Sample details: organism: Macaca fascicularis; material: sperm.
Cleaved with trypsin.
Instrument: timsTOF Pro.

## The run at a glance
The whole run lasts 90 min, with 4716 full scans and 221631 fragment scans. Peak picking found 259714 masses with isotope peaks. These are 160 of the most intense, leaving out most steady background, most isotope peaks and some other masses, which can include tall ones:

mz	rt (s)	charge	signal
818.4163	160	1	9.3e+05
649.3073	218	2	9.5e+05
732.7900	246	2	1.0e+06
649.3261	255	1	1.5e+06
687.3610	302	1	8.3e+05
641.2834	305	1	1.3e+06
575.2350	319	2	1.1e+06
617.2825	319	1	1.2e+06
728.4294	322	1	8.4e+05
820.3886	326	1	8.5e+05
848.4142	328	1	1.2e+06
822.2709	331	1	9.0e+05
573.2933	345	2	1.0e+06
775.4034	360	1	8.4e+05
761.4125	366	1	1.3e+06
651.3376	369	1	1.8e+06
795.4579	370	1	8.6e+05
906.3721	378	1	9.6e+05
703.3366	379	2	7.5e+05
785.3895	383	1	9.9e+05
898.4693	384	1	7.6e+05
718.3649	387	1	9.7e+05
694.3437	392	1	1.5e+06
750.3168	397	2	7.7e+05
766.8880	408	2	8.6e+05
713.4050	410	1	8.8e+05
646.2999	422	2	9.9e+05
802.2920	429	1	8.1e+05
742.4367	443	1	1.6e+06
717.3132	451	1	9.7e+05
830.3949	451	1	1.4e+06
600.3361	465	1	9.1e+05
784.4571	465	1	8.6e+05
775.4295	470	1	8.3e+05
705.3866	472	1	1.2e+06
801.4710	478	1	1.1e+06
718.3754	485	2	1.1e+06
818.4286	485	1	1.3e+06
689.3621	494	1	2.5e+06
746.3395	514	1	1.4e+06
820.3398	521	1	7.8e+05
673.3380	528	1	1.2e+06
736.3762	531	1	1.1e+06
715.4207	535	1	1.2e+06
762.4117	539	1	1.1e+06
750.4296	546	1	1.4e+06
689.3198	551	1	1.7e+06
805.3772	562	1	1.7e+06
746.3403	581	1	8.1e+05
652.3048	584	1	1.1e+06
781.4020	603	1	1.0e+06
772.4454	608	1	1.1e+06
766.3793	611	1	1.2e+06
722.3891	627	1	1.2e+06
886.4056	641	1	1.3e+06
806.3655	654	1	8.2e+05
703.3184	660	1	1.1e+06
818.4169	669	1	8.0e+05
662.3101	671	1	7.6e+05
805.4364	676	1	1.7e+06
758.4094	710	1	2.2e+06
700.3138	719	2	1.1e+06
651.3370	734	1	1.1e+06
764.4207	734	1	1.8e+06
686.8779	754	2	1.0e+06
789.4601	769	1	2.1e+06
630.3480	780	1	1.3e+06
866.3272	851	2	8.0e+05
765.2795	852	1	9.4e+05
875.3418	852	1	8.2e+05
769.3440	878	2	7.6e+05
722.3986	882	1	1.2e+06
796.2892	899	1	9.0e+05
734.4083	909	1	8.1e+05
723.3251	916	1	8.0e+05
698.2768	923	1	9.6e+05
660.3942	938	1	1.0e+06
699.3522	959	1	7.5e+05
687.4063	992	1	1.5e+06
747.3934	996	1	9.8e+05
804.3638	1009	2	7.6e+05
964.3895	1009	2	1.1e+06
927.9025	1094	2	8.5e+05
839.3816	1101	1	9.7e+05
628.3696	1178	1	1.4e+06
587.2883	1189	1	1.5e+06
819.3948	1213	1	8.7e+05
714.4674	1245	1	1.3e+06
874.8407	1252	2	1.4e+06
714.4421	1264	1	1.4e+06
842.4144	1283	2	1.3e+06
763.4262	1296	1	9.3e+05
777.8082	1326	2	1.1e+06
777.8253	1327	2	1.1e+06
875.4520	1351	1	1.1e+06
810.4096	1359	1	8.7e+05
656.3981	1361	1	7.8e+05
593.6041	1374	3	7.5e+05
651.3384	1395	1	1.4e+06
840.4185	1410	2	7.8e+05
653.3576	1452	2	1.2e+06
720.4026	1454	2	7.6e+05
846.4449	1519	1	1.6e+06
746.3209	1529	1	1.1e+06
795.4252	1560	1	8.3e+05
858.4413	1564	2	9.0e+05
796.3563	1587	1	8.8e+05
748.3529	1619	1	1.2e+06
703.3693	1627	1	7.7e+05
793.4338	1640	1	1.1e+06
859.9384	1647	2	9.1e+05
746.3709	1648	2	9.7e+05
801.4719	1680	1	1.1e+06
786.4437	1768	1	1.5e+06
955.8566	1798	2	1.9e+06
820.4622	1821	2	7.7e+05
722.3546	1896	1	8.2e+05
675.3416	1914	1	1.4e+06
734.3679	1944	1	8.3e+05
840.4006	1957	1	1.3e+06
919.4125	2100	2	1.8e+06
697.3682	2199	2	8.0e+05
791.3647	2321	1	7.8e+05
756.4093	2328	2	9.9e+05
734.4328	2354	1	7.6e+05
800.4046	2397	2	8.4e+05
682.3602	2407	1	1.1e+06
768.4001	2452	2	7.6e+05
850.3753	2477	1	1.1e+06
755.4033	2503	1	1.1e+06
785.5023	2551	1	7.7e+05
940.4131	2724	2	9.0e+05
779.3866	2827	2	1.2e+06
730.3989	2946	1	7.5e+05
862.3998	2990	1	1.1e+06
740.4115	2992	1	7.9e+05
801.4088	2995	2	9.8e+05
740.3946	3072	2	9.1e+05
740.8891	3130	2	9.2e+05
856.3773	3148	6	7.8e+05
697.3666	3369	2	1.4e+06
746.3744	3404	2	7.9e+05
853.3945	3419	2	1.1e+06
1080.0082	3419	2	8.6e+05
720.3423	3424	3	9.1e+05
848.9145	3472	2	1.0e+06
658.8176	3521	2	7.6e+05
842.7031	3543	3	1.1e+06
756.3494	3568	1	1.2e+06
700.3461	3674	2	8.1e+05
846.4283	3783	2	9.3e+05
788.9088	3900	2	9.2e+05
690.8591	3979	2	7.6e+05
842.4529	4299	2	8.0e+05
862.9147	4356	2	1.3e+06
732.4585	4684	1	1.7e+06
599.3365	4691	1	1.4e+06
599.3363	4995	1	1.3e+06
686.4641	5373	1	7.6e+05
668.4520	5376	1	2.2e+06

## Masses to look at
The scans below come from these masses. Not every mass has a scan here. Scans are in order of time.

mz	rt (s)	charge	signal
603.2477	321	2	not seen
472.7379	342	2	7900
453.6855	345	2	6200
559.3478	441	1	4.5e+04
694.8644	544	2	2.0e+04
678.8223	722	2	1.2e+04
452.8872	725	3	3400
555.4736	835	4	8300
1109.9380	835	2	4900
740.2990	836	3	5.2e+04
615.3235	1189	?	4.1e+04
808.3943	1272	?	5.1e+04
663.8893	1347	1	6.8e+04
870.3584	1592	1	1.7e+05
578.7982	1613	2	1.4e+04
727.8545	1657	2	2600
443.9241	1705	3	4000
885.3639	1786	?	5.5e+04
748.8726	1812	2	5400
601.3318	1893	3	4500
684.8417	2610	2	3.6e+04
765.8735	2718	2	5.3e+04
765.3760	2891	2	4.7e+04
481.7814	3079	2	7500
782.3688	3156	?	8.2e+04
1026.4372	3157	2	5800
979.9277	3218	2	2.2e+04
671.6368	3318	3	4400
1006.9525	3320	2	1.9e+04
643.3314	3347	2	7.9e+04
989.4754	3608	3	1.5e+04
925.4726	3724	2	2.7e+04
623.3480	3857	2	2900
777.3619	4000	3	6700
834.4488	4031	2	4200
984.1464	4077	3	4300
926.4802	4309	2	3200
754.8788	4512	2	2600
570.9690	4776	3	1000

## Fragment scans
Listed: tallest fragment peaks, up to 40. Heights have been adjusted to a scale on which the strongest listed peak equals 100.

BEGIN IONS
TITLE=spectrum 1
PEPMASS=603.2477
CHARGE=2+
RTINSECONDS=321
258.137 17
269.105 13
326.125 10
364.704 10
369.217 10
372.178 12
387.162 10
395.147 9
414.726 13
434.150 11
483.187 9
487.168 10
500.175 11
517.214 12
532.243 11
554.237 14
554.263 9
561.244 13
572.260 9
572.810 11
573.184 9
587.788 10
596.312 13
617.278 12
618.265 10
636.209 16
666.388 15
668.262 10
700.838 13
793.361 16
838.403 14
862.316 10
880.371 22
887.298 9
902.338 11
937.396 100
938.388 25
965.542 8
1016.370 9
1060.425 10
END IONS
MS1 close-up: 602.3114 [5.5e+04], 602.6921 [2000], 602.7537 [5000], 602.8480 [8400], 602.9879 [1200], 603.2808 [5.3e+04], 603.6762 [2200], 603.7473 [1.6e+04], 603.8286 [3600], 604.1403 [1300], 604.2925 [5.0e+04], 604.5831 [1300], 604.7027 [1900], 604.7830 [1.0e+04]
Call: HMGSC[Carbamidomethyl]AENTAK [secure]
Fragment annotation:
| m/z | ion |
|---|---|
| 269.11 | b2 |
| 326.13 | b3 |
| 395.15 | b4-H2O |
| 573.18 | b5 |
| 793.36 | y7 |
| 880.37 | y8 |
| 887.30 | b8 |
| 937.40 | y9 |

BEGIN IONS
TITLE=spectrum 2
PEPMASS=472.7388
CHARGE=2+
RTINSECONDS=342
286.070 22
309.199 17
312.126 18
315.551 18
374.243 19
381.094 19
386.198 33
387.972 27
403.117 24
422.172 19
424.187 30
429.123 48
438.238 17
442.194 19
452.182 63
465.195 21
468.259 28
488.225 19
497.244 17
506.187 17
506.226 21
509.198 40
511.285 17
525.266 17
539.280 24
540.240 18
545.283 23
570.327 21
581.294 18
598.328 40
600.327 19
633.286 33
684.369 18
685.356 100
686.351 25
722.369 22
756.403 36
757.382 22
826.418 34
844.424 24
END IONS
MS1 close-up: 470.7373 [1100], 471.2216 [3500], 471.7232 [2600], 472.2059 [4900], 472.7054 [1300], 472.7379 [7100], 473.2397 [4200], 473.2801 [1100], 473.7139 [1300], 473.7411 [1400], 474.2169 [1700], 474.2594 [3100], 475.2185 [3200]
Call: TSASSHLNK [secure]
Fragment annotation:
| m/z | ion |
|---|---|
| 374.24 | y3 |
| 581.29 | y5-NH3 |
| 598.33 | y5 |
| 685.36 | y6 |
| 756.40 | y7 |
| 826.42 | y8-NH3 |

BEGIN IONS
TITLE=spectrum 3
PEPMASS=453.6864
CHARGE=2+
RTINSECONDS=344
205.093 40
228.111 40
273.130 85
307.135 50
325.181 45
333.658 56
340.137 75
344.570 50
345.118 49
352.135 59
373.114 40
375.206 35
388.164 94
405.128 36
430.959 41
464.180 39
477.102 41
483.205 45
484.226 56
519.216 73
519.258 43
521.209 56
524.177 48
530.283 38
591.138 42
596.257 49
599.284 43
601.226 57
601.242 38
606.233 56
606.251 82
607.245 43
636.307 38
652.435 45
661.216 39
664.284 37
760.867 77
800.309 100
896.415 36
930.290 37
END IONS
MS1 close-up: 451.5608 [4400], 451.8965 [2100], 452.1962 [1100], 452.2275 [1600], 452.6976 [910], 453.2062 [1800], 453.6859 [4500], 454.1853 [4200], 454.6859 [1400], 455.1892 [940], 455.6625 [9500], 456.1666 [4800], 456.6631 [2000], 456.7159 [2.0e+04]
Call: no confident match

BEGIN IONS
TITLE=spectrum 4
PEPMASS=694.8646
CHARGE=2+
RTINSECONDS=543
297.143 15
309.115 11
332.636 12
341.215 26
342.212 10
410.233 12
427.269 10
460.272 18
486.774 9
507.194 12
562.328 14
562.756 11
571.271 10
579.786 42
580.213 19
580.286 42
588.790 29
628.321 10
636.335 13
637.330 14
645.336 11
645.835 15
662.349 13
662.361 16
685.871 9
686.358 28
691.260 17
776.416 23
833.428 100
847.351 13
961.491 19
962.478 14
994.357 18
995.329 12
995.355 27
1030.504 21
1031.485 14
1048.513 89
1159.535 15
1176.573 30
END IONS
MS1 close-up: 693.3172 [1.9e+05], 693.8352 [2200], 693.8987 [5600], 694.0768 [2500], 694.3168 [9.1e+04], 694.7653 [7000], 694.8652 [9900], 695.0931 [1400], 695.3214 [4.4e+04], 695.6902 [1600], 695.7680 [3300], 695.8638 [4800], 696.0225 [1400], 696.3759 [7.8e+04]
Call: VLQSQGNTTEAIK [secure]
Fragment annotation:
| m/z | ion |
|---|---|
| 341.22 | b3 |
| 410.23 | b4-H2O |
| 460.27 | y4 |
| 579.79 | y11-H2O++ |
| 580.29 | y11-H2O++ isotope |
| 588.79 | y11++ |
| 636.34 | y12-H2O++ |
| 645.34 | y12++ |
| 645.84 | y12++ isotope |
| 662.36 | y6 |
| 686.36 | p-NH3++ |
| 776.42 | y7 |
| 833.43 | y8 |
| 961.49 | y9 |
| 1030.50 | y10-H2O |
| 1031.49 | y10-NH3 |
| 1048.51 | y10 |
| 1159.54 | y11-NH3 |
| 1176.57 | y11 |

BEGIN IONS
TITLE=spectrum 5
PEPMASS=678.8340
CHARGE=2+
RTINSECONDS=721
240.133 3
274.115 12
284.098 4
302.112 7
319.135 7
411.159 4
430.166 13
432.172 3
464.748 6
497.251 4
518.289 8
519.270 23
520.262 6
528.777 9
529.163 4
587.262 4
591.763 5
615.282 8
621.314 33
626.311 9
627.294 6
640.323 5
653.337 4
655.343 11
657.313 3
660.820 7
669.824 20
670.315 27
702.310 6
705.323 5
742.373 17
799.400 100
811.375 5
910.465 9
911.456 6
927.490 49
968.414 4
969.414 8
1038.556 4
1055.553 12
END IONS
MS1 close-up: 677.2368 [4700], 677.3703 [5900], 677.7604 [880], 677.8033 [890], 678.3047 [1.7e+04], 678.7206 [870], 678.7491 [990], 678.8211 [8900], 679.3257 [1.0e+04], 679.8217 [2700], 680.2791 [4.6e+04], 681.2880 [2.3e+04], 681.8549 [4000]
Call: DWQKGSHELTR [secure]
Fragment annotation:
| m/z | ion |
|---|---|
| 274.12 | a2 |
| 284.10 | b2-H2O |
| 302.11 | b2 |
| 411.16 | internal GSHE |
| 430.17 | b3 |
| 518.29 | y4 |
| 519.27 | y9-H2O++ |
| 591.76 | b10++ |
| 615.28 | b5 |
| 621.31 | y10++ |
| 655.34 | y5 |
| 669.82 | p-H2O++ |
| 670.32 | p-NH3++ |
| 702.31 | b6 |
| 742.37 | y6 |
| 799.40 | y7 |
| 910.47 | y8-NH3 |
| 927.49 | y8 |
| 968.41 | b8 |
| 1055.55 | y9 |

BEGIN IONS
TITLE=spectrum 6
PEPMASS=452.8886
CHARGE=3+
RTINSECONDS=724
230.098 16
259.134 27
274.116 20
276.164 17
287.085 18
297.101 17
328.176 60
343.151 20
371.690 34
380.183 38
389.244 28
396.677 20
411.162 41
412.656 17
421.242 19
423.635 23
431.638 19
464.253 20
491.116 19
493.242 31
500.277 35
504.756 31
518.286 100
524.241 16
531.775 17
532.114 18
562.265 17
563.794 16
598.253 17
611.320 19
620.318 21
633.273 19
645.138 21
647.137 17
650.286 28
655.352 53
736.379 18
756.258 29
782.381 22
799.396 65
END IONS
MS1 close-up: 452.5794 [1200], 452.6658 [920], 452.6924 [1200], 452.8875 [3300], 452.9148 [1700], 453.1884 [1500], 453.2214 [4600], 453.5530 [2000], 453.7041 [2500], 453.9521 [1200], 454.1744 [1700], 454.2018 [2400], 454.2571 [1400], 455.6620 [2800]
Same neutral mass as scan 5, in a different charge state and at about the same time. Shared peaks include scan 5's y4, y5 and y7.
Call: DWQKGSHELTR [secure]
Fragment annotation:
| m/z | ion |
|---|---|
| 259.13 | y2-NH3 |
| 274.12 | a2 |
| 276.16 | y2 |
| 328.18 | y5++ |
| 343.15 | b6-NH3++ |
| 371.69 | y6++ |
| 389.24 | y3 |
| 464.25 | y8++ |
| 500.28 | y4-H2O |
| 518.29 | y4 |
| 598.25 | b5-NH3 |
| 655.35 | y5 |
| 782.38 | y7-NH3 |
| 799.40 | y7 |

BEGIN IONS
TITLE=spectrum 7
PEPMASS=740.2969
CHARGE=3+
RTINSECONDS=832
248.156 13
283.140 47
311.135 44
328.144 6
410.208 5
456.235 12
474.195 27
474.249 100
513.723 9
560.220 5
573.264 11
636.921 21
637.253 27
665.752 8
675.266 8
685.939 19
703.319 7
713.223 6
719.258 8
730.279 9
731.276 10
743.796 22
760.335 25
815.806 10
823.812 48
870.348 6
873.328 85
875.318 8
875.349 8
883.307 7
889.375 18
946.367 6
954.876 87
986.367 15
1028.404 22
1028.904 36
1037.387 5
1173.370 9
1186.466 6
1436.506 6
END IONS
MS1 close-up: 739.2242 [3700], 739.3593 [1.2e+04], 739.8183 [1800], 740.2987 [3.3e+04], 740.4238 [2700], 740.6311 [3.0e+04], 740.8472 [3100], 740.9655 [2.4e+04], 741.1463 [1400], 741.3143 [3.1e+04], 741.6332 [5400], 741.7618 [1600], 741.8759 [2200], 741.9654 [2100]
Call: YFYVC[Carbamidomethyl]HYC[Carbamidomethyl]HEGNDPETK [secure]
Fragment annotation:
| m/z | ion |
|---|---|
| 248.16 | y2 |
| 283.14 | a2 |
| 311.14 | b2 |
| 328.14 | internal PET |
| 456.24 | y4-H2O |
| 474.20 | b3 |
| 474.25 | y4 |
| 513.72 | y9++ |
| 560.22 | internal YVC[Carbamidomethyl]H |
| 573.26 | b4 |
| 636.92 | y15+++ |
| 637.25 | y15+++ isotope |
| 665.75 | b9++ |
| 675.27 | y11++ |
| 685.94 | y16+++ |
| 703.32 | y6 |
| 730.28 | b10++ |
| 743.80 | y12++ |
| 760.34 | y7 |
| 815.81 | b12++ |
| 823.81 | y13++ |
| 870.35 | b6 |
| 873.33 | b13++ |
| 889.38 | y8 |
| 946.37 | y15-NH3++ |
| 954.88 | y15++ |
| 986.37 | b15++ |
| 1028.40 | y16++ |
| 1028.90 | y16++ isotope |
| 1186.47 | y10 |

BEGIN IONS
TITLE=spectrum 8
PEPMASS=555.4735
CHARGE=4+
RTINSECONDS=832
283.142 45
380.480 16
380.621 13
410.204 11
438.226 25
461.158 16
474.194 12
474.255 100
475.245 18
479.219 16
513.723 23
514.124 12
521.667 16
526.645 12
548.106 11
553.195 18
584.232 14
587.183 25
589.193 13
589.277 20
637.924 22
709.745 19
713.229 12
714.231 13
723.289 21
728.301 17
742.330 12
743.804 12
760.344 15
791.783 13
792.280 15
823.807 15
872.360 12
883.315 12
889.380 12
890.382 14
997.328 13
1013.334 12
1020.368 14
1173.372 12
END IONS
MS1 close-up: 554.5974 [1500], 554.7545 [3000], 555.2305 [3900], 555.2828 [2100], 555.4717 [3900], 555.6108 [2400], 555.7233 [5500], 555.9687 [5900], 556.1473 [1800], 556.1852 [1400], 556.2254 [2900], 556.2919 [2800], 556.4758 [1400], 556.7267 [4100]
The same neutral mass as scan 7, at another charge and at about the same time. Recurring here: that scan's b3, y4, y7, y8, y9++, y12++ and y13++.
Call: YFYVC[Carbamidomethyl]HYC[Carbamidomethyl]HEGNDPETK [secure]
Fragment annotation:
| m/z | ion |
|---|---|
| 283.14 | a2 |
| 410.20 | internal FYV |
| 461.16 | internal C[Carbamidomethyl]HY |
| 474.19 | b3 |
| 474.26 | y4 |
| 513.72 | y9++ |
| 589.28 | y5 |
| 742.33 | y7-H2O |
| 743.80 | y12++ |
| 760.34 | y7 |
| 823.81 | y13++ |
| 872.36 | y8-NH3 |
| 889.38 | y8 |

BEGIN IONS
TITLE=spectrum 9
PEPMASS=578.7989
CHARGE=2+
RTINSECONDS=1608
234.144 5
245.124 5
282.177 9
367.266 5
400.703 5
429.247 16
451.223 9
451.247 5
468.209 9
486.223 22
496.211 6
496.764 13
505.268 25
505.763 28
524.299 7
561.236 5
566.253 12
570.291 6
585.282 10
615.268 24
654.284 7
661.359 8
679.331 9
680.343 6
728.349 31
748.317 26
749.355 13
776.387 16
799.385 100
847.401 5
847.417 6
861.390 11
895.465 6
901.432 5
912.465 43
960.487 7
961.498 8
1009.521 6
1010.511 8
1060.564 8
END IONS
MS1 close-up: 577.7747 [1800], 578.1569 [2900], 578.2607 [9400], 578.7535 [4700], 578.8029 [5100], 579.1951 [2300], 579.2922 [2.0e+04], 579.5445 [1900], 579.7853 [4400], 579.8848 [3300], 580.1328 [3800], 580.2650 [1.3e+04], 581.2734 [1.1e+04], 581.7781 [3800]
Call: FPIALEHDSK [secure]
Fragment annotation:
| m/z | ion |
|---|---|
| 234.14 | y2 |
| 245.12 | b2 |
| 282.18 | internal PIA |
| 429.25 | b4 |
| 451.22 | internal ALEH |
| 468.21 | y4-H2O |
| 486.22 | y4 |
| 496.76 | y9-NH3++ |
| 505.27 | y9++ |
| 524.30 | internal PIALE |
| 570.29 | p-NH3++ |
| 615.27 | y5 |
| 661.36 | internal PIALEH |
| 728.35 | y6 |
| 799.39 | y7 |
| 895.47 | y8-NH3 |
| 912.47 | y8 |
| 1009.52 | y9 |
| 1010.51 | b9 |

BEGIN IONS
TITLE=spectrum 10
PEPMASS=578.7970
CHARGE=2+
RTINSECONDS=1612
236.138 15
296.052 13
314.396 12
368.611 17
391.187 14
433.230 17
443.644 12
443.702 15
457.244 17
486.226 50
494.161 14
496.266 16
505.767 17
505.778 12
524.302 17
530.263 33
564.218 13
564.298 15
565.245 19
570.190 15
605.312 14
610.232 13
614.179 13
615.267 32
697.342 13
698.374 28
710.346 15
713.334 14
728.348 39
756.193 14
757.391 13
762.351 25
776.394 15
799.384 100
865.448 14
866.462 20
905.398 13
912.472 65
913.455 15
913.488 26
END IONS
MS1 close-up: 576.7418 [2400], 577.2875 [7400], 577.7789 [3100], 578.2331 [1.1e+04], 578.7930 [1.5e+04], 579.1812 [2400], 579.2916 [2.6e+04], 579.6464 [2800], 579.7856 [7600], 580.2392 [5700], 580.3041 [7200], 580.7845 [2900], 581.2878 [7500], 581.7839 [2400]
Same precursor as scan 9 and at about the same time. Shared peaks include that scan's y4, y5, y6, y7 and y8.
Call: FPIALEHDSK [secure]
Fragment annotation:
| m/z | ion |
|---|---|
| 391.19 | y7-H2O++ |
| 486.23 | y4 |
| 524.30 | internal PIALE |
| 615.27 | y5 |
| 710.35 | y6-H2O |
| 728.35 | y6 |
| 799.38 | y7 |
| 912.47 | y8 |

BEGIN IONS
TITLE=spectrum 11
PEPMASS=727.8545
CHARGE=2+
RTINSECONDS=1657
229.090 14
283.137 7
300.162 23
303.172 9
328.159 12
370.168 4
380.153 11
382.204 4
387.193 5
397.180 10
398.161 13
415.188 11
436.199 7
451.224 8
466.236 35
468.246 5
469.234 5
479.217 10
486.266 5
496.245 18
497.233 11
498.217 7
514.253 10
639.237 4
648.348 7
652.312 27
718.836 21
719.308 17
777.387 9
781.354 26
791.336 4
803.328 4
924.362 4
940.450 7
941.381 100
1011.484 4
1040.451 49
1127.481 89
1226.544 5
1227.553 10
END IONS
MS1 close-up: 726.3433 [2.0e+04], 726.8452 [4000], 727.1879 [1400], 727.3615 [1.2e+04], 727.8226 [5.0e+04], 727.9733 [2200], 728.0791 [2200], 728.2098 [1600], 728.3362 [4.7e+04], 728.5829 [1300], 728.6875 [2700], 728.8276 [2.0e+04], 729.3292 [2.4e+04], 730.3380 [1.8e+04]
Call: QVSEAYEVLSDSK [probable]
Fragment annotation:
| m/z | ion |
|---|---|
| 436.20 | y4 |
| 497.23 | b5-H2O |
| 498.22 | b5-NH3 |
| 648.35 | y6 |
| 718.84 | p-H2O++ |
| 777.39 | y7 |
| 940.45 | y8 |
| 1011.48 | y9 |
| 1227.55 | y11 |

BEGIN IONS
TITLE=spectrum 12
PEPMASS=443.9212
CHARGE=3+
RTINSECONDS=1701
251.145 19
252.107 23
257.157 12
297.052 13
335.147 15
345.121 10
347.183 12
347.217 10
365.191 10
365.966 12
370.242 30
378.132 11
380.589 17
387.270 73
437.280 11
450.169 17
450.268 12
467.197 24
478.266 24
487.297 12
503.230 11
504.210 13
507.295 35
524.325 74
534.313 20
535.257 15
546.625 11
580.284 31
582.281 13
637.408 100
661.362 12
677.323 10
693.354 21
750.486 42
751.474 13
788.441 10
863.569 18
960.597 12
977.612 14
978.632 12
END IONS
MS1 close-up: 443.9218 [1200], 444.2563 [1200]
Call: NTHNLLIHLVR [probable]
Fragment annotation:
| m/z | ion |
|---|---|
| 251.15 | internal IH |
| 252.11 | internal HN |
| 257.16 | y2-NH3 |
| 335.15 | b3-H2O |
| 347.18 | b6++ |
| 365.19 | internal HNL |
| 370.24 | y3-NH3 |
| 387.27 | y3 |
| 450.17 | b4-NH3 |
| 467.20 | b4 |
| 507.30 | y4-NH3 |
| 524.33 | y4 |
| 580.28 | b5 |
| 637.41 | y5 |
| 693.35 | b6 |
| 750.49 | y6 |
| 788.44 | b7-H2O |
| 863.57 | y7 |
| 960.60 | y8-NH3 |
| 977.61 | y8 |

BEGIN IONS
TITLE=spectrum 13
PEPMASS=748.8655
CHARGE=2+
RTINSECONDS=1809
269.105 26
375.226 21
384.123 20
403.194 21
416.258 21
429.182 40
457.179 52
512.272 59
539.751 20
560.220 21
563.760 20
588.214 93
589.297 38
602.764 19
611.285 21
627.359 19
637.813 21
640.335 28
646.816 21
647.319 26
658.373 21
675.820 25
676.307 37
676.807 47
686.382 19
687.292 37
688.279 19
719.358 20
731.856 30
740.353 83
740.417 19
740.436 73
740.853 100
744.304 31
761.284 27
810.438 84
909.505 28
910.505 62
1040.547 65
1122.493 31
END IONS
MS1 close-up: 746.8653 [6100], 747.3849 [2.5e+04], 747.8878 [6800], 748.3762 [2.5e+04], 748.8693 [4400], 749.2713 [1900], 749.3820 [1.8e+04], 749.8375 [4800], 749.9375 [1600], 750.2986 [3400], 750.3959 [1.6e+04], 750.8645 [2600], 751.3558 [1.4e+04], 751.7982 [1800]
Call: GFDHMVGLQHVEK [secure]
Fragment annotation:
| m/z | ion |
|---|---|
| 269.11 | internal HM |
| 375.23 | y3 |
| 429.18 | a4 |
| 457.18 | b4 |
| 512.27 | y9-NH3++ |
| 560.22 | a5 |
| 588.21 | b5 |
| 589.30 | y10++ |
| 602.76 | b11-NH3++ |
| 611.29 | b11++ |
| 637.81 | y11-H2O++ |
| 640.34 | y5 |
| 646.82 | y11++ |
| 647.32 | y11++ isotope |
| 675.82 | b12++ |
| 687.29 | b6 |
| 740.35 | p-NH3++ |
| 740.85 | p-NH3++ isotope |
| 744.30 | b7 |
| 810.44 | y7 |
| 909.51 | y8 |
| 1040.55 | y9 |
| 1122.49 | b10 |

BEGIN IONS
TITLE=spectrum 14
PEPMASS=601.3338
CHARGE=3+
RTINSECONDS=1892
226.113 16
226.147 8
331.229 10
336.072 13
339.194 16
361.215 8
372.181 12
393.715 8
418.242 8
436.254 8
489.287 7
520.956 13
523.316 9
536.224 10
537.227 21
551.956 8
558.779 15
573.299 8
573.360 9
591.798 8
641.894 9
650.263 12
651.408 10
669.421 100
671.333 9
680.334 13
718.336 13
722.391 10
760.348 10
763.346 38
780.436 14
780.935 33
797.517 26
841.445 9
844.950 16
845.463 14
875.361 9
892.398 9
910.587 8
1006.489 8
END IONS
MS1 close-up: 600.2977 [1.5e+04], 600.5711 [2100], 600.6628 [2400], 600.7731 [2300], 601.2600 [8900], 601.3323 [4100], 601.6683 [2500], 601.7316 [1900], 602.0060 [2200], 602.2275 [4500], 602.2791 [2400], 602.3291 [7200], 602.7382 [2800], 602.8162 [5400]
Call: LEYDKENIKPQILAK [probable]
Fragment annotation:
| m/z | ion |
|---|---|
| 331.23 | y3 |
| 372.18 | internal KEN |
| 523.32 | internal PQILA |
| 558.78 | b9-NH3++ |
| 669.42 | y6 |
| 671.33 | b11-NH3++ |
| 760.35 | b6-H2O |
| 780.44 | y13++ |
| 797.52 | y7 |
| 844.95 | y14++ |
| 875.36 | b7-NH3 |
| 892.40 | b7 |
| 910.59 | y8 |

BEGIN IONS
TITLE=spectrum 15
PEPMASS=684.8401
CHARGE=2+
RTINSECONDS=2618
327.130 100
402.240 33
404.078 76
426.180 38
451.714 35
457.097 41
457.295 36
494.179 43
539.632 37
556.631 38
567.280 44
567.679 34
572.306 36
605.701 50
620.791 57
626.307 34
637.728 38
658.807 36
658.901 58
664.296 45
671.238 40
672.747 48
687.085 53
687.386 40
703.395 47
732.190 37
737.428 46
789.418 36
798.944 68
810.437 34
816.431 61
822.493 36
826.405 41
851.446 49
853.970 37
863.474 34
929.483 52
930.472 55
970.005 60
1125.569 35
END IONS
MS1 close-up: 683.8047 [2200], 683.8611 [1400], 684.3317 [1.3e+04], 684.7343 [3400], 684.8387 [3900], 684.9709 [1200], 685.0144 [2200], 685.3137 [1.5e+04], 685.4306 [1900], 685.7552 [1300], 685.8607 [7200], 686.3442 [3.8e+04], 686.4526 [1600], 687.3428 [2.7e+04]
Call: PDNINEGQVQVR [uncertain]
Fragment annotation:
| m/z | ion |
|---|---|
| 327.13 | b3 |
| 402.24 | y3 |
| 929.48 | y8 |

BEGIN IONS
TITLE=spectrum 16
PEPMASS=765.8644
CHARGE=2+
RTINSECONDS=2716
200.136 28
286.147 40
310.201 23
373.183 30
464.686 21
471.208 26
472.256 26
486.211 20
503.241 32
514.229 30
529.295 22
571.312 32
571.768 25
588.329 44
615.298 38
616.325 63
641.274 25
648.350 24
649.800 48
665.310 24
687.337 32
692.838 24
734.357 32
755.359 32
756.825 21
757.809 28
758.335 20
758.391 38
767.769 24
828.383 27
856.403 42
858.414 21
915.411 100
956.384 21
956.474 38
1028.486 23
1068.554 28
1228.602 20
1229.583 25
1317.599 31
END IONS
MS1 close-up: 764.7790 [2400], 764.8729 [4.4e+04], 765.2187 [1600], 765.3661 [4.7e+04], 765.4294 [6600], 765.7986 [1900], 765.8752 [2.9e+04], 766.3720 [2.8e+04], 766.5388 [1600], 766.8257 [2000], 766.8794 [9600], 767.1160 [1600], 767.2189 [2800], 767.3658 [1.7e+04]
Call: TLSSNISYN[Deamidated]DFLR [uncertain]
Fragment annotation:
| m/z | ion |
|---|---|
| 486.21 | b5-NH3 |
| 503.24 | b5 |
| 571.77 | y9++ |
| 588.33 | a6 |
| 615.30 | y10++ |
| 616.33 | b6 |
| 649.80 | y11-H2O++ |
| 665.31 | y5 |
| 828.38 | y6 |
| 915.41 | y7 |
| 1028.49 | y8 |
| 1229.58 | y10 |

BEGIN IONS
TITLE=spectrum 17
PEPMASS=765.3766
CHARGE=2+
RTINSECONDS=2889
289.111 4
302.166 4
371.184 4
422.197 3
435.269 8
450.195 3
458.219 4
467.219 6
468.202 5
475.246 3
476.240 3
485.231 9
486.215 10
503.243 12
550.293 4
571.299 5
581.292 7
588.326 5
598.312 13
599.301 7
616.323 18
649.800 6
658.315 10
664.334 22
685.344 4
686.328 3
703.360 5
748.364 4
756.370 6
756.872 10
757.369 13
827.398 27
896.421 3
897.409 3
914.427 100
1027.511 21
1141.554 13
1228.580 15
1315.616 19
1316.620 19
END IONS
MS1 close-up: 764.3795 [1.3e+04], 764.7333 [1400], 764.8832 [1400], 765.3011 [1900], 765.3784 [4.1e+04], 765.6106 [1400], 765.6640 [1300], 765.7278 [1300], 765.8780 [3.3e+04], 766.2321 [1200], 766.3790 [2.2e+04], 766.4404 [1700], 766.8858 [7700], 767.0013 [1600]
Call: TLSSNISYNDFLR [secure]
Fragment annotation:
| m/z | ion |
|---|---|
| 289.11 | internal SSN |
| 302.17 | b3 |
| 371.18 | b4-H2O |
| 435.27 | y3 |
| 475.25 | a5 |
| 485.23 | b5-H2O |
| 486.22 | b5-NH3 |
| 503.24 | b5 |
| 550.29 | y4 |
| 588.33 | a6 |
| 598.31 | b6-H2O |
| 599.30 | b6-NH3 |
| 616.32 | b6 |
| 649.80 | y11-NH3++ |
| 658.32 | y11++ |
| 664.33 | y5 |
| 685.34 | b7-H2O |
| 686.33 | b7-NH3 |
| 703.36 | b7 |
| 756.37 | p-H2O++ |
| 756.87 | p-NH3++ |
| 757.37 | p-NH3++ isotope |
| 827.40 | y6 |
| 896.42 | y7-H2O |
| 897.41 | y7-NH3 |
| 914.43 | y7 |
| 1027.51 | y8 |
| 1141.55 | y9 |
| 1228.58 | y10 |
| 1315.62 | y11 |
| 1316.62 | y11 isotope |

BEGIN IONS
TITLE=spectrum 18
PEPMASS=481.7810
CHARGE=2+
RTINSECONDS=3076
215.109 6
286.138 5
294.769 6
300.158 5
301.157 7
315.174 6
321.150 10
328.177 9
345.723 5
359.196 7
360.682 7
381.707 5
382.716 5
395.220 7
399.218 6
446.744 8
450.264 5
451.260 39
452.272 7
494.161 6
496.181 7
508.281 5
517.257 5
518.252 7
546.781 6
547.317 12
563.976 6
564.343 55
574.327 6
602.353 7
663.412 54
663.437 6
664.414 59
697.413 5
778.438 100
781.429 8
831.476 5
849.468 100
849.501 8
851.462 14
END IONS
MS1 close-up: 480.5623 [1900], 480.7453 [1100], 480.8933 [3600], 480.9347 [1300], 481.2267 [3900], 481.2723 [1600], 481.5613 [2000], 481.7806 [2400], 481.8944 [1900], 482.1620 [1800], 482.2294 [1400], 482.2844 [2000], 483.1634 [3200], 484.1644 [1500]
Call: IADVLLYR [secure]
Fragment annotation:
| m/z | ion |
|---|---|
| 286.14 | internal ADV |
| 300.16 | b3 |
| 321.15 | y2-NH3 |
| 399.22 | b4 |
| 451.26 | y3 |
| 547.32 | y4-NH3 |
| 564.34 | y4 |
| 663.41 | y5 |
| 778.44 | y6 |
| 831.48 | y7-H2O |
| 849.47 | y7 |

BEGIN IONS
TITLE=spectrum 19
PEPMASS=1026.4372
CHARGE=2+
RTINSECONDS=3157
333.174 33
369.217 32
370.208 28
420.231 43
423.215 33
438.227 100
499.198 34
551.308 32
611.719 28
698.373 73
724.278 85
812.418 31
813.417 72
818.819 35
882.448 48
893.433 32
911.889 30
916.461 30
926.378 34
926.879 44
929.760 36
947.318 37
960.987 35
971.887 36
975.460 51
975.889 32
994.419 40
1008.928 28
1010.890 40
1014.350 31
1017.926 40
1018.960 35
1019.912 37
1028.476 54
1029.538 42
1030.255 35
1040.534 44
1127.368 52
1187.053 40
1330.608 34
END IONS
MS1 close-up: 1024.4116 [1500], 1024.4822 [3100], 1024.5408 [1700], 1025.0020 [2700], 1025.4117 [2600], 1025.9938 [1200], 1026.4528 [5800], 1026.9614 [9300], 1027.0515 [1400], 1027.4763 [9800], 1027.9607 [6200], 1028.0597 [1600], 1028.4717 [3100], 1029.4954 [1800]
Call: LSC[Carbamidomethyl]M[Oxidation]TNC[Carbamidomethyl]EDINFLGFSK [probable]
Fragment annotation:
| m/z | ion |
|---|---|
| 438.23 | y4 |
| 551.31 | y5 |
| 698.37 | y6 |
| 812.42 | y7 |
| 926.38 | y15++ |
| 926.88 | y15++ isotope |
| 1017.93 | p-NH3++ |
| 1040.53 | y9 |
| 1127.37 | b9 |

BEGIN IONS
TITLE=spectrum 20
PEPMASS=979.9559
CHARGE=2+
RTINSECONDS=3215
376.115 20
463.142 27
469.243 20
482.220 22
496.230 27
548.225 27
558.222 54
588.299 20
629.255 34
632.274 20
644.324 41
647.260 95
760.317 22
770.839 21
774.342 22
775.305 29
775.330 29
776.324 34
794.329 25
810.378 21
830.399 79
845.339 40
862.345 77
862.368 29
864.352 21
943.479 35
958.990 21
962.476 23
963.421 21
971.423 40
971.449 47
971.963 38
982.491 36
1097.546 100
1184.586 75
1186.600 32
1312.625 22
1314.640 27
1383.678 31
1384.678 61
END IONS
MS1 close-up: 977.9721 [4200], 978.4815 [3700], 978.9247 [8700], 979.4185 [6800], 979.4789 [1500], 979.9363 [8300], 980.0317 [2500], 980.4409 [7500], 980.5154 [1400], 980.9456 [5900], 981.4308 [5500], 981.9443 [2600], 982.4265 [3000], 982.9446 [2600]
Call: EDMSLAQSPGIWGEDPVK [secure]
Fragment annotation:
| m/z | ion |
|---|---|
| 376.12 | b3 |
| 463.14 | b4 |
| 558.22 | b5-H2O |
| 629.26 | b6-H2O |
| 644.32 | y6 |
| 647.26 | b6 |
| 775.33 | b7 |
| 830.40 | y7 |
| 845.34 | b8-NH3 |
| 862.37 | b8 |
| 943.48 | y8 |
| 971.45 | p-NH3++ |
| 982.49 | y9-H2O |
| 1097.55 | y10 |
| 1184.59 | y11 |
| 1312.63 | y12 |
| 1383.68 | y13 |

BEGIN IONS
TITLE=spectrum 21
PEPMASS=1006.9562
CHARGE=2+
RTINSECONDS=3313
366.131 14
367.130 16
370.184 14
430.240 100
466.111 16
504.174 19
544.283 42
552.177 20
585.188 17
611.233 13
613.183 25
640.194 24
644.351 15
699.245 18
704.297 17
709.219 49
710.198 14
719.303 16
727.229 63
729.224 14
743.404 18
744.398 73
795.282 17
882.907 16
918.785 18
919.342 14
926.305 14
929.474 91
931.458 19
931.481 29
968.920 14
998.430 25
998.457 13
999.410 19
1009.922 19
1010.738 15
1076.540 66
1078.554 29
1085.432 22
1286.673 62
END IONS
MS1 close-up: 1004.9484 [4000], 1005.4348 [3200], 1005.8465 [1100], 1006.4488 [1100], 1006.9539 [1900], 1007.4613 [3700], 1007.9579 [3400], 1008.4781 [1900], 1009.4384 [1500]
Call: SYDC[Carbamidomethyl]SNPLFGQTVNPWK [secure]
Fragment annotation:
| m/z | ion |
|---|---|
| 366.13 | b3 |
| 430.24 | y3 |
| 544.28 | y4 |
| 585.19 | a5 |
| 613.18 | b5 |
| 709.22 | b6-H2O |
| 710.20 | b6-NH3 |
| 727.23 | b6 |
| 744.40 | y6 |
| 919.34 | b8-H2O |
| 929.47 | y8 |
| 998.43 | p-NH3++ |
| 1076.54 | y9 |
| 1286.67 | y11 |

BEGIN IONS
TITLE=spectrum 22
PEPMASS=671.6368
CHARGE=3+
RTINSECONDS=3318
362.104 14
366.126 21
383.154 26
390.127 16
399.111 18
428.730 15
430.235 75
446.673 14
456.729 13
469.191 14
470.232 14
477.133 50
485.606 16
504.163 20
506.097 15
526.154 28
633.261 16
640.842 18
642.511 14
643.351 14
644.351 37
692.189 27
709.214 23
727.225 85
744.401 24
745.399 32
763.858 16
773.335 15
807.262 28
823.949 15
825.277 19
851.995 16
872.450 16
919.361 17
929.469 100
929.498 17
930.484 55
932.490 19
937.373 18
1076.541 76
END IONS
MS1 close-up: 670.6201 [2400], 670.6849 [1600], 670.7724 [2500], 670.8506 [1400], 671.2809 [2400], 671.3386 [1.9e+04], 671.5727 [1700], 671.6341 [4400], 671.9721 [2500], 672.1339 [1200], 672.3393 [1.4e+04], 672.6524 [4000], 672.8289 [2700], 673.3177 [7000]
The same neutral mass as scan 21, at another charge and at about the same time. The peaks in common include scan 21's b3, b6, y3, y6 and y9.
Call: SYDC[Carbamidomethyl]SNPLFGQTVNPWK [secure]
Fragment annotation:
| m/z | ion |
|---|---|
| 366.13 | b3 |
| 430.24 | y3 |
| 456.73 | y8-NH3++ |
| 477.13 | internal DC[Carbamidomethyl]SN |
| 526.15 | b4 |
| 643.35 | y5 |
| 709.21 | b6-H2O |
| 727.23 | b6 |
| 744.40 | y6 |
| 807.26 | b7-NH3 |
| 872.45 | y7 |
| 919.36 | b8-H2O |
| 929.50 | y8 |
| 937.37 | b8 |
| 1076.54 | y9 |

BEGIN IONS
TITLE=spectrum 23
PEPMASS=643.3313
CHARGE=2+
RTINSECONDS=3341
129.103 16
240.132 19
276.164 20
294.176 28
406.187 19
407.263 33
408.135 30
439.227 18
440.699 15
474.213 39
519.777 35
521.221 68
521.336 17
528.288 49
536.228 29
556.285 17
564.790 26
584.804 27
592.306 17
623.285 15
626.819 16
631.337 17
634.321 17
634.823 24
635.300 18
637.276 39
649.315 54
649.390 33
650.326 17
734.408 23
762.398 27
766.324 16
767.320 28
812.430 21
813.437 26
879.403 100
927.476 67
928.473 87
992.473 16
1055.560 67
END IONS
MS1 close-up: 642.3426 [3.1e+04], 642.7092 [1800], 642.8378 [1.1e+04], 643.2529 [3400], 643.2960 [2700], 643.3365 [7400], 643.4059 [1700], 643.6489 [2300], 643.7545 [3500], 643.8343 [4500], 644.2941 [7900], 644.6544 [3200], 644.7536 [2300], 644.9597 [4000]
Call: TEKDYEILFK [secure]
Fragment annotation:
| m/z | ion |
|---|---|
| 294.18 | y2 |
| 407.26 | y3 |
| 408.14 | internal DYE |
| 474.21 | b4 |
| 519.78 | y8-NH3++ |
| 521.22 | internal DYEI |
| 528.29 | y8++ |
| 536.23 | internal EKDY |
| 634.32 | p-H2O++ |
| 634.82 | p-NH3++ |
| 637.28 | b5 |
| 649.39 | y5 |
| 766.32 | b6 |
| 879.40 | b7 |
| 927.48 | y7 |
| 992.47 | b8 |
| 1055.56 | y8 |

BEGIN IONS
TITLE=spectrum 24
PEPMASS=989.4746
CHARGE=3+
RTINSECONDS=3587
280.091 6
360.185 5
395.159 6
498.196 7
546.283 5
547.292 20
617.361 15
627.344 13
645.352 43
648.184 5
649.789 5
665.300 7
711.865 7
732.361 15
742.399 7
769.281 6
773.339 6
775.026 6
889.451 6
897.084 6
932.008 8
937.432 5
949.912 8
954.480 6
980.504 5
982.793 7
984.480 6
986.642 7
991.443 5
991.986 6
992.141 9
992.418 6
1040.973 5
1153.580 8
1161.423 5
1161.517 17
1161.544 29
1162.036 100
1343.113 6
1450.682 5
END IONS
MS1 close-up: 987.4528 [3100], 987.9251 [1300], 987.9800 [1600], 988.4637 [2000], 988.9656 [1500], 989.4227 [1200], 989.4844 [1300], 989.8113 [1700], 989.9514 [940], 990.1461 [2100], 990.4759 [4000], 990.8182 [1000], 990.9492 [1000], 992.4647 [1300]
Call: APITYVPPEDSM[Oxidation]DLLTTVQAHYTYPK [uncertain]
Fragment annotation:
| m/z | ion |
|---|---|
| 546.28 | b5 |
| 617.36 | a6 |
| 627.34 | b6-H2O |
| 645.35 | b6 |
| 742.40 | b7 |
| 1161.54 | y20++ |

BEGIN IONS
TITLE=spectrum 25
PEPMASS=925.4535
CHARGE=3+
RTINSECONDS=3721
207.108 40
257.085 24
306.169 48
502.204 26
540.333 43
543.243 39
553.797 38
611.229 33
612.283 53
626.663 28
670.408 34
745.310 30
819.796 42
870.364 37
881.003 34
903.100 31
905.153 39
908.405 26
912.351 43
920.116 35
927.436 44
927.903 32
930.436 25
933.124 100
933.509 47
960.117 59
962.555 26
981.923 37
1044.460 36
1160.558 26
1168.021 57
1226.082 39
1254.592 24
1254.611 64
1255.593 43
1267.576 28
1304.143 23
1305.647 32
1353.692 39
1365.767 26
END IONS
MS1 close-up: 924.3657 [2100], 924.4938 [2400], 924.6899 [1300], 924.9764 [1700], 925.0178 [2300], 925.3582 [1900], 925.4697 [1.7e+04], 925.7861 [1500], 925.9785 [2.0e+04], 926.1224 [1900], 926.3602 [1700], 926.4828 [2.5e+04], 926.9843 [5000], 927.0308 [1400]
Call: unknown

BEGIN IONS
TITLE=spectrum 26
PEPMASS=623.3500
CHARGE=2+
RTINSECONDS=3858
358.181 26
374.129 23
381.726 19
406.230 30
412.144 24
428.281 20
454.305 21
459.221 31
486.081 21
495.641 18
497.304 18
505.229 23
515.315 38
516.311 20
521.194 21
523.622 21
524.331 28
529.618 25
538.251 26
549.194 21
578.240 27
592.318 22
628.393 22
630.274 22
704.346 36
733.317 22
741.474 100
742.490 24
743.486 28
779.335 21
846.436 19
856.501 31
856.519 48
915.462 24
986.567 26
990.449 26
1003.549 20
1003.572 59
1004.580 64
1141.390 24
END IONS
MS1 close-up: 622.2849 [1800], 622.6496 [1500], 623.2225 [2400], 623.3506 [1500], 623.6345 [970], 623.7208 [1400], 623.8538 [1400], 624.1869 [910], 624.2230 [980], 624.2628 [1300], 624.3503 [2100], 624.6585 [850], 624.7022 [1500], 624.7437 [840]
Call: LEFDLLSPAIK [secure]
Fragment annotation:
| m/z | ion |
|---|---|
| 428.28 | y4 |
| 497.30 | y5-H2O |
| 505.23 | b4 |
| 515.32 | y5 |
| 628.39 | y6 |
| 741.47 | y7 |
| 856.52 | y8 |
| 915.46 | b8 |
| 986.57 | y9-NH3 |
| 1003.57 | y9 |
| 1004.58 | y9 isotope |

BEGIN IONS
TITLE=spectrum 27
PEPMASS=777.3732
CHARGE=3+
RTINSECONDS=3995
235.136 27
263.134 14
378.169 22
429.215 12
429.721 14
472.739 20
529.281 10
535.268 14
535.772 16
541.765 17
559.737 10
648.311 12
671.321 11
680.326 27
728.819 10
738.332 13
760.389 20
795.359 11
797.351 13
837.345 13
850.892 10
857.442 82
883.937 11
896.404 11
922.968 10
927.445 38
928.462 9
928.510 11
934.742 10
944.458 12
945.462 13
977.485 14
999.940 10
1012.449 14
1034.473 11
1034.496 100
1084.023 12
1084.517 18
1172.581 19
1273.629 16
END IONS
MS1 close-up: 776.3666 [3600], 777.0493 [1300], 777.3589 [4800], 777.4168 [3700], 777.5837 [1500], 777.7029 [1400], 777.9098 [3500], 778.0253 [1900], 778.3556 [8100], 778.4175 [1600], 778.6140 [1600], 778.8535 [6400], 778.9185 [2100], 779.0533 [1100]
Call: YVDVSENHLTDLSPLNYLTH [secure]
Fragment annotation:
| m/z | ion |
|---|---|
| 263.13 | b2 |
| 472.74 | y8++ |
| 529.28 | y9++ |
| 728.82 | b13-NH3++ |
| 760.39 | y6 |
| 857.44 | y7 |
| 883.94 | y15++ |
| 927.45 | y16++ |
| 1034.50 | y18++ |
| 1084.02 | y19++ |
| 1084.52 | y19++ isotope |
| 1172.58 | y10 |
| 1273.63 | y11 |

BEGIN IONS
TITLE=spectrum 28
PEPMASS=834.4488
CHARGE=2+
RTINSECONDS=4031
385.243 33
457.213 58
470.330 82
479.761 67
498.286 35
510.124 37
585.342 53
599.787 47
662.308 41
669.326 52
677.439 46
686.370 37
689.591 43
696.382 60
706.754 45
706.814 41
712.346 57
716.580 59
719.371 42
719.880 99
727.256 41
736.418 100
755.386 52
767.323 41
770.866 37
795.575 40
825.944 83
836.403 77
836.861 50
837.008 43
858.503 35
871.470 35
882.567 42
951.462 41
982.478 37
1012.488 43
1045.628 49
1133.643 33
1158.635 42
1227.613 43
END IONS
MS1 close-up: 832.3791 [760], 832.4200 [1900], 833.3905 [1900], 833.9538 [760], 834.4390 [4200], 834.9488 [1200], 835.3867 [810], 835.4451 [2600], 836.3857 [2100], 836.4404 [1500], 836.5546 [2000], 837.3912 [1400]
Call: KMFESFIESVPLLK [uncertain]
Fragment annotation:
| m/z | ion |
|---|---|
| 470.33 | y4 |
| 599.79 | b10++ |
| 696.38 | y12-NH3++ |
| 825.94 | p-NH3++ |
| 1012.49 | b8 |
| 1045.63 | y9 |

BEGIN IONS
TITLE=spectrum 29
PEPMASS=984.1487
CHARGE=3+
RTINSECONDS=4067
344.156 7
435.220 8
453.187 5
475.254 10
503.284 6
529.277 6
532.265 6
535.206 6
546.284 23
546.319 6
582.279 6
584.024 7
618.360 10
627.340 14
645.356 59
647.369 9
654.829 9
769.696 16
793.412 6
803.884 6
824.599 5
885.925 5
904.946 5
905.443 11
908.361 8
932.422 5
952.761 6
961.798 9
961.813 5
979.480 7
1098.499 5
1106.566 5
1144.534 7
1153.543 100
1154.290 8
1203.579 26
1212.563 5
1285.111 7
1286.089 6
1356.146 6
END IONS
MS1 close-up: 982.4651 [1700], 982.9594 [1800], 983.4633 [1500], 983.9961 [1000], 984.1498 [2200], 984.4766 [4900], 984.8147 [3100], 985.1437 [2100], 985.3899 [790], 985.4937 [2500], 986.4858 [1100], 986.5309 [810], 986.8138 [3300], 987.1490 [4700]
Call: APITYVPPEDSMDLLTTVQAHYTYPK [uncertain]
Fragment annotation:
| m/z | ion |
|---|---|
| 475.25 | internal PITY |
| 546.28 | b5 |
| 627.34 | b6-H2O |
| 645.36 | b6 |
| 654.83 | y11++ |
| 1106.57 | y9 |
| 1144.53 | y20-H2O++ |
| 1153.54 | y20++ |

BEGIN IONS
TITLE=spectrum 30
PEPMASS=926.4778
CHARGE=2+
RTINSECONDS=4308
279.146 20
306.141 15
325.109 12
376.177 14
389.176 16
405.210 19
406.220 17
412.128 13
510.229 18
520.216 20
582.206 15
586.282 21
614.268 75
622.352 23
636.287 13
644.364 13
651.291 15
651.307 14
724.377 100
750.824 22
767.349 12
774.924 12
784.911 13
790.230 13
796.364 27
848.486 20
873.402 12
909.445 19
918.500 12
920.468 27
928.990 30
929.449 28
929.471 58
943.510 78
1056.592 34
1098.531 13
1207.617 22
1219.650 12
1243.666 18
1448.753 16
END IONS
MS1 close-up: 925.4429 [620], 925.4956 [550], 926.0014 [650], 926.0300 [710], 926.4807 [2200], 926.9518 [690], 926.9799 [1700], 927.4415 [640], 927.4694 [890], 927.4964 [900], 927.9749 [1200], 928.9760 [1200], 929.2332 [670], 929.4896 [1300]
Call: TGFVPMYIGEISPTALR [probable]
Fragment annotation:
| m/z | ion |
|---|---|
| 306.14 | b3 |
| 405.21 | b4 |
| 644.36 | y6 |
| 724.38 | y13++ |
| 796.36 | b7 |
| 909.45 | b8 |
| 943.51 | y9 |
| 1056.59 | y10 |
| 1219.65 | y11 |

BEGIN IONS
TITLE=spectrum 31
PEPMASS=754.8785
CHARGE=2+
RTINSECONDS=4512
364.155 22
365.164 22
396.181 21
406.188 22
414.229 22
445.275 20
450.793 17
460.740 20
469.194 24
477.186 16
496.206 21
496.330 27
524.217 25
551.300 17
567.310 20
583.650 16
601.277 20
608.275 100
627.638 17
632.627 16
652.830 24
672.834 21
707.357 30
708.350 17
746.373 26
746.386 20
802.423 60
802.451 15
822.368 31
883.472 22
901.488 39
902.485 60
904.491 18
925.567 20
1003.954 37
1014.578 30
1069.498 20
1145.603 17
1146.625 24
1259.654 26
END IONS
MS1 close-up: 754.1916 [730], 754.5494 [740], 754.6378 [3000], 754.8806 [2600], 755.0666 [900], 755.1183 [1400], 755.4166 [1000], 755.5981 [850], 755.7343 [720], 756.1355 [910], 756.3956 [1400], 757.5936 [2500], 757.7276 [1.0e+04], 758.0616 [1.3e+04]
Call: not identified

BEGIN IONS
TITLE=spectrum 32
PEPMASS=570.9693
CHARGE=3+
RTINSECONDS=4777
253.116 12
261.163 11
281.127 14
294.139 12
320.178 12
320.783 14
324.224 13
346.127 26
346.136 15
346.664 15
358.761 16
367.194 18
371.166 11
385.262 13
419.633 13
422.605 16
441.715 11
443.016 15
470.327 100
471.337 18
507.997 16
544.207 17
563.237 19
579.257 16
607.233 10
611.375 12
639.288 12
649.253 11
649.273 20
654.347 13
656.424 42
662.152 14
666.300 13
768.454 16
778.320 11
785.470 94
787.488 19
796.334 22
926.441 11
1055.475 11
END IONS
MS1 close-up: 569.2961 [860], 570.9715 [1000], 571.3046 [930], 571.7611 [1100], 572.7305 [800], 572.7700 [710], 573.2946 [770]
Call: K[Carbamyl]MFESFIESVPLLK [outside chance]
Fragment annotation:
| m/z | ion |
|---|---|
| 281.13 | b4-H2O++ |
| 324.22 | internal PLL |
| 470.33 | y4 |
| 563.24 | b9-NH3++ |
| 579.26 | b4 |
| 649.27 | b5-NH3 |
| 656.42 | y6 |
| 666.30 | b5 |
| 768.45 | y7-NH3 |
| 785.47 | y7 |
| 796.33 | b6-NH3 |
| 926.44 | b7 |
| 1055.48 | b8 |

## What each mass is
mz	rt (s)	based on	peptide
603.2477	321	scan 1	HMGSC[Carbamidomethyl]AENTAK
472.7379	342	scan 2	TSASSHLNK
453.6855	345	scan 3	unlabelled
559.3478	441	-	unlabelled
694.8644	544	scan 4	VLQSQGNTTEAIK
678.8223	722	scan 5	DWQKGSHELTR
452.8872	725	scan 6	DWQKGSHELTR
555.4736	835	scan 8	YFYVC[Carbamidomethyl]HYC[Carbamidomethyl]HEGNDPETK
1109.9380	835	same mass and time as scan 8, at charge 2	YFYVC[Carbamidomethyl]HYC[Carbamidomethyl]HEGNDPETK
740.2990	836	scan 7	YFYVC[Carbamidomethyl]HYC[Carbamidomethyl]HEGNDPETK
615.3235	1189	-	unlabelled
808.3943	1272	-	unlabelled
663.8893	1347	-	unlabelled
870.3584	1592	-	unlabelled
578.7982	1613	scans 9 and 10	FPIALEHDSK
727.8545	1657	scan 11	QVSEAYEVLSDSK
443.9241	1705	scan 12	NTHNLLIHLVR
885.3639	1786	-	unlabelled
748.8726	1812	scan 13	GFDHMVGLQHVEK
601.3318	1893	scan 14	LEYDKENIKPQILAK
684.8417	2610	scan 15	PDNINEGQVQVR (only a guess)
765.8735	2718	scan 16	TLSSNISYN[Deamidated]DFLR (only a guess)
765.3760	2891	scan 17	TLSSNISYNDFLR
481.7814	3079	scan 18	IADVLLYR
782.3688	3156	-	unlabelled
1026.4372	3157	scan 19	LSC[Carbamidomethyl]M[Oxidation]TNC[Carbamidomethyl]EDINFLGFSK
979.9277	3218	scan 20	EDMSLAQSPGIWGEDPVK
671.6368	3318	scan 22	SYDC[Carbamidomethyl]SNPLFGQTVNPWK
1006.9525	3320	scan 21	SYDC[Carbamidomethyl]SNPLFGQTVNPWK
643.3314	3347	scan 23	TEKDYEILFK
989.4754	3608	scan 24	APITYVPPEDSM[Oxidation]DLLTTVQAHYTYPK (uncertain)
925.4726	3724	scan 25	unlabelled
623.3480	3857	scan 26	LEFDLLSPAIK
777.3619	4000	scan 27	YVDVSENHLTDLSPLNYLTH
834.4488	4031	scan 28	KMFESFIESVPLLK (uncertain)
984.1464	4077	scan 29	APITYVPPEDSMDLLTTVQAHYTYPK (uncertain)
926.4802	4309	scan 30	TGFVPMYIGEISPTALR
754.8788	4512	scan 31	unlabelled
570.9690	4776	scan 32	K[Carbamyl]MFESFIESVPLLK (only a guess)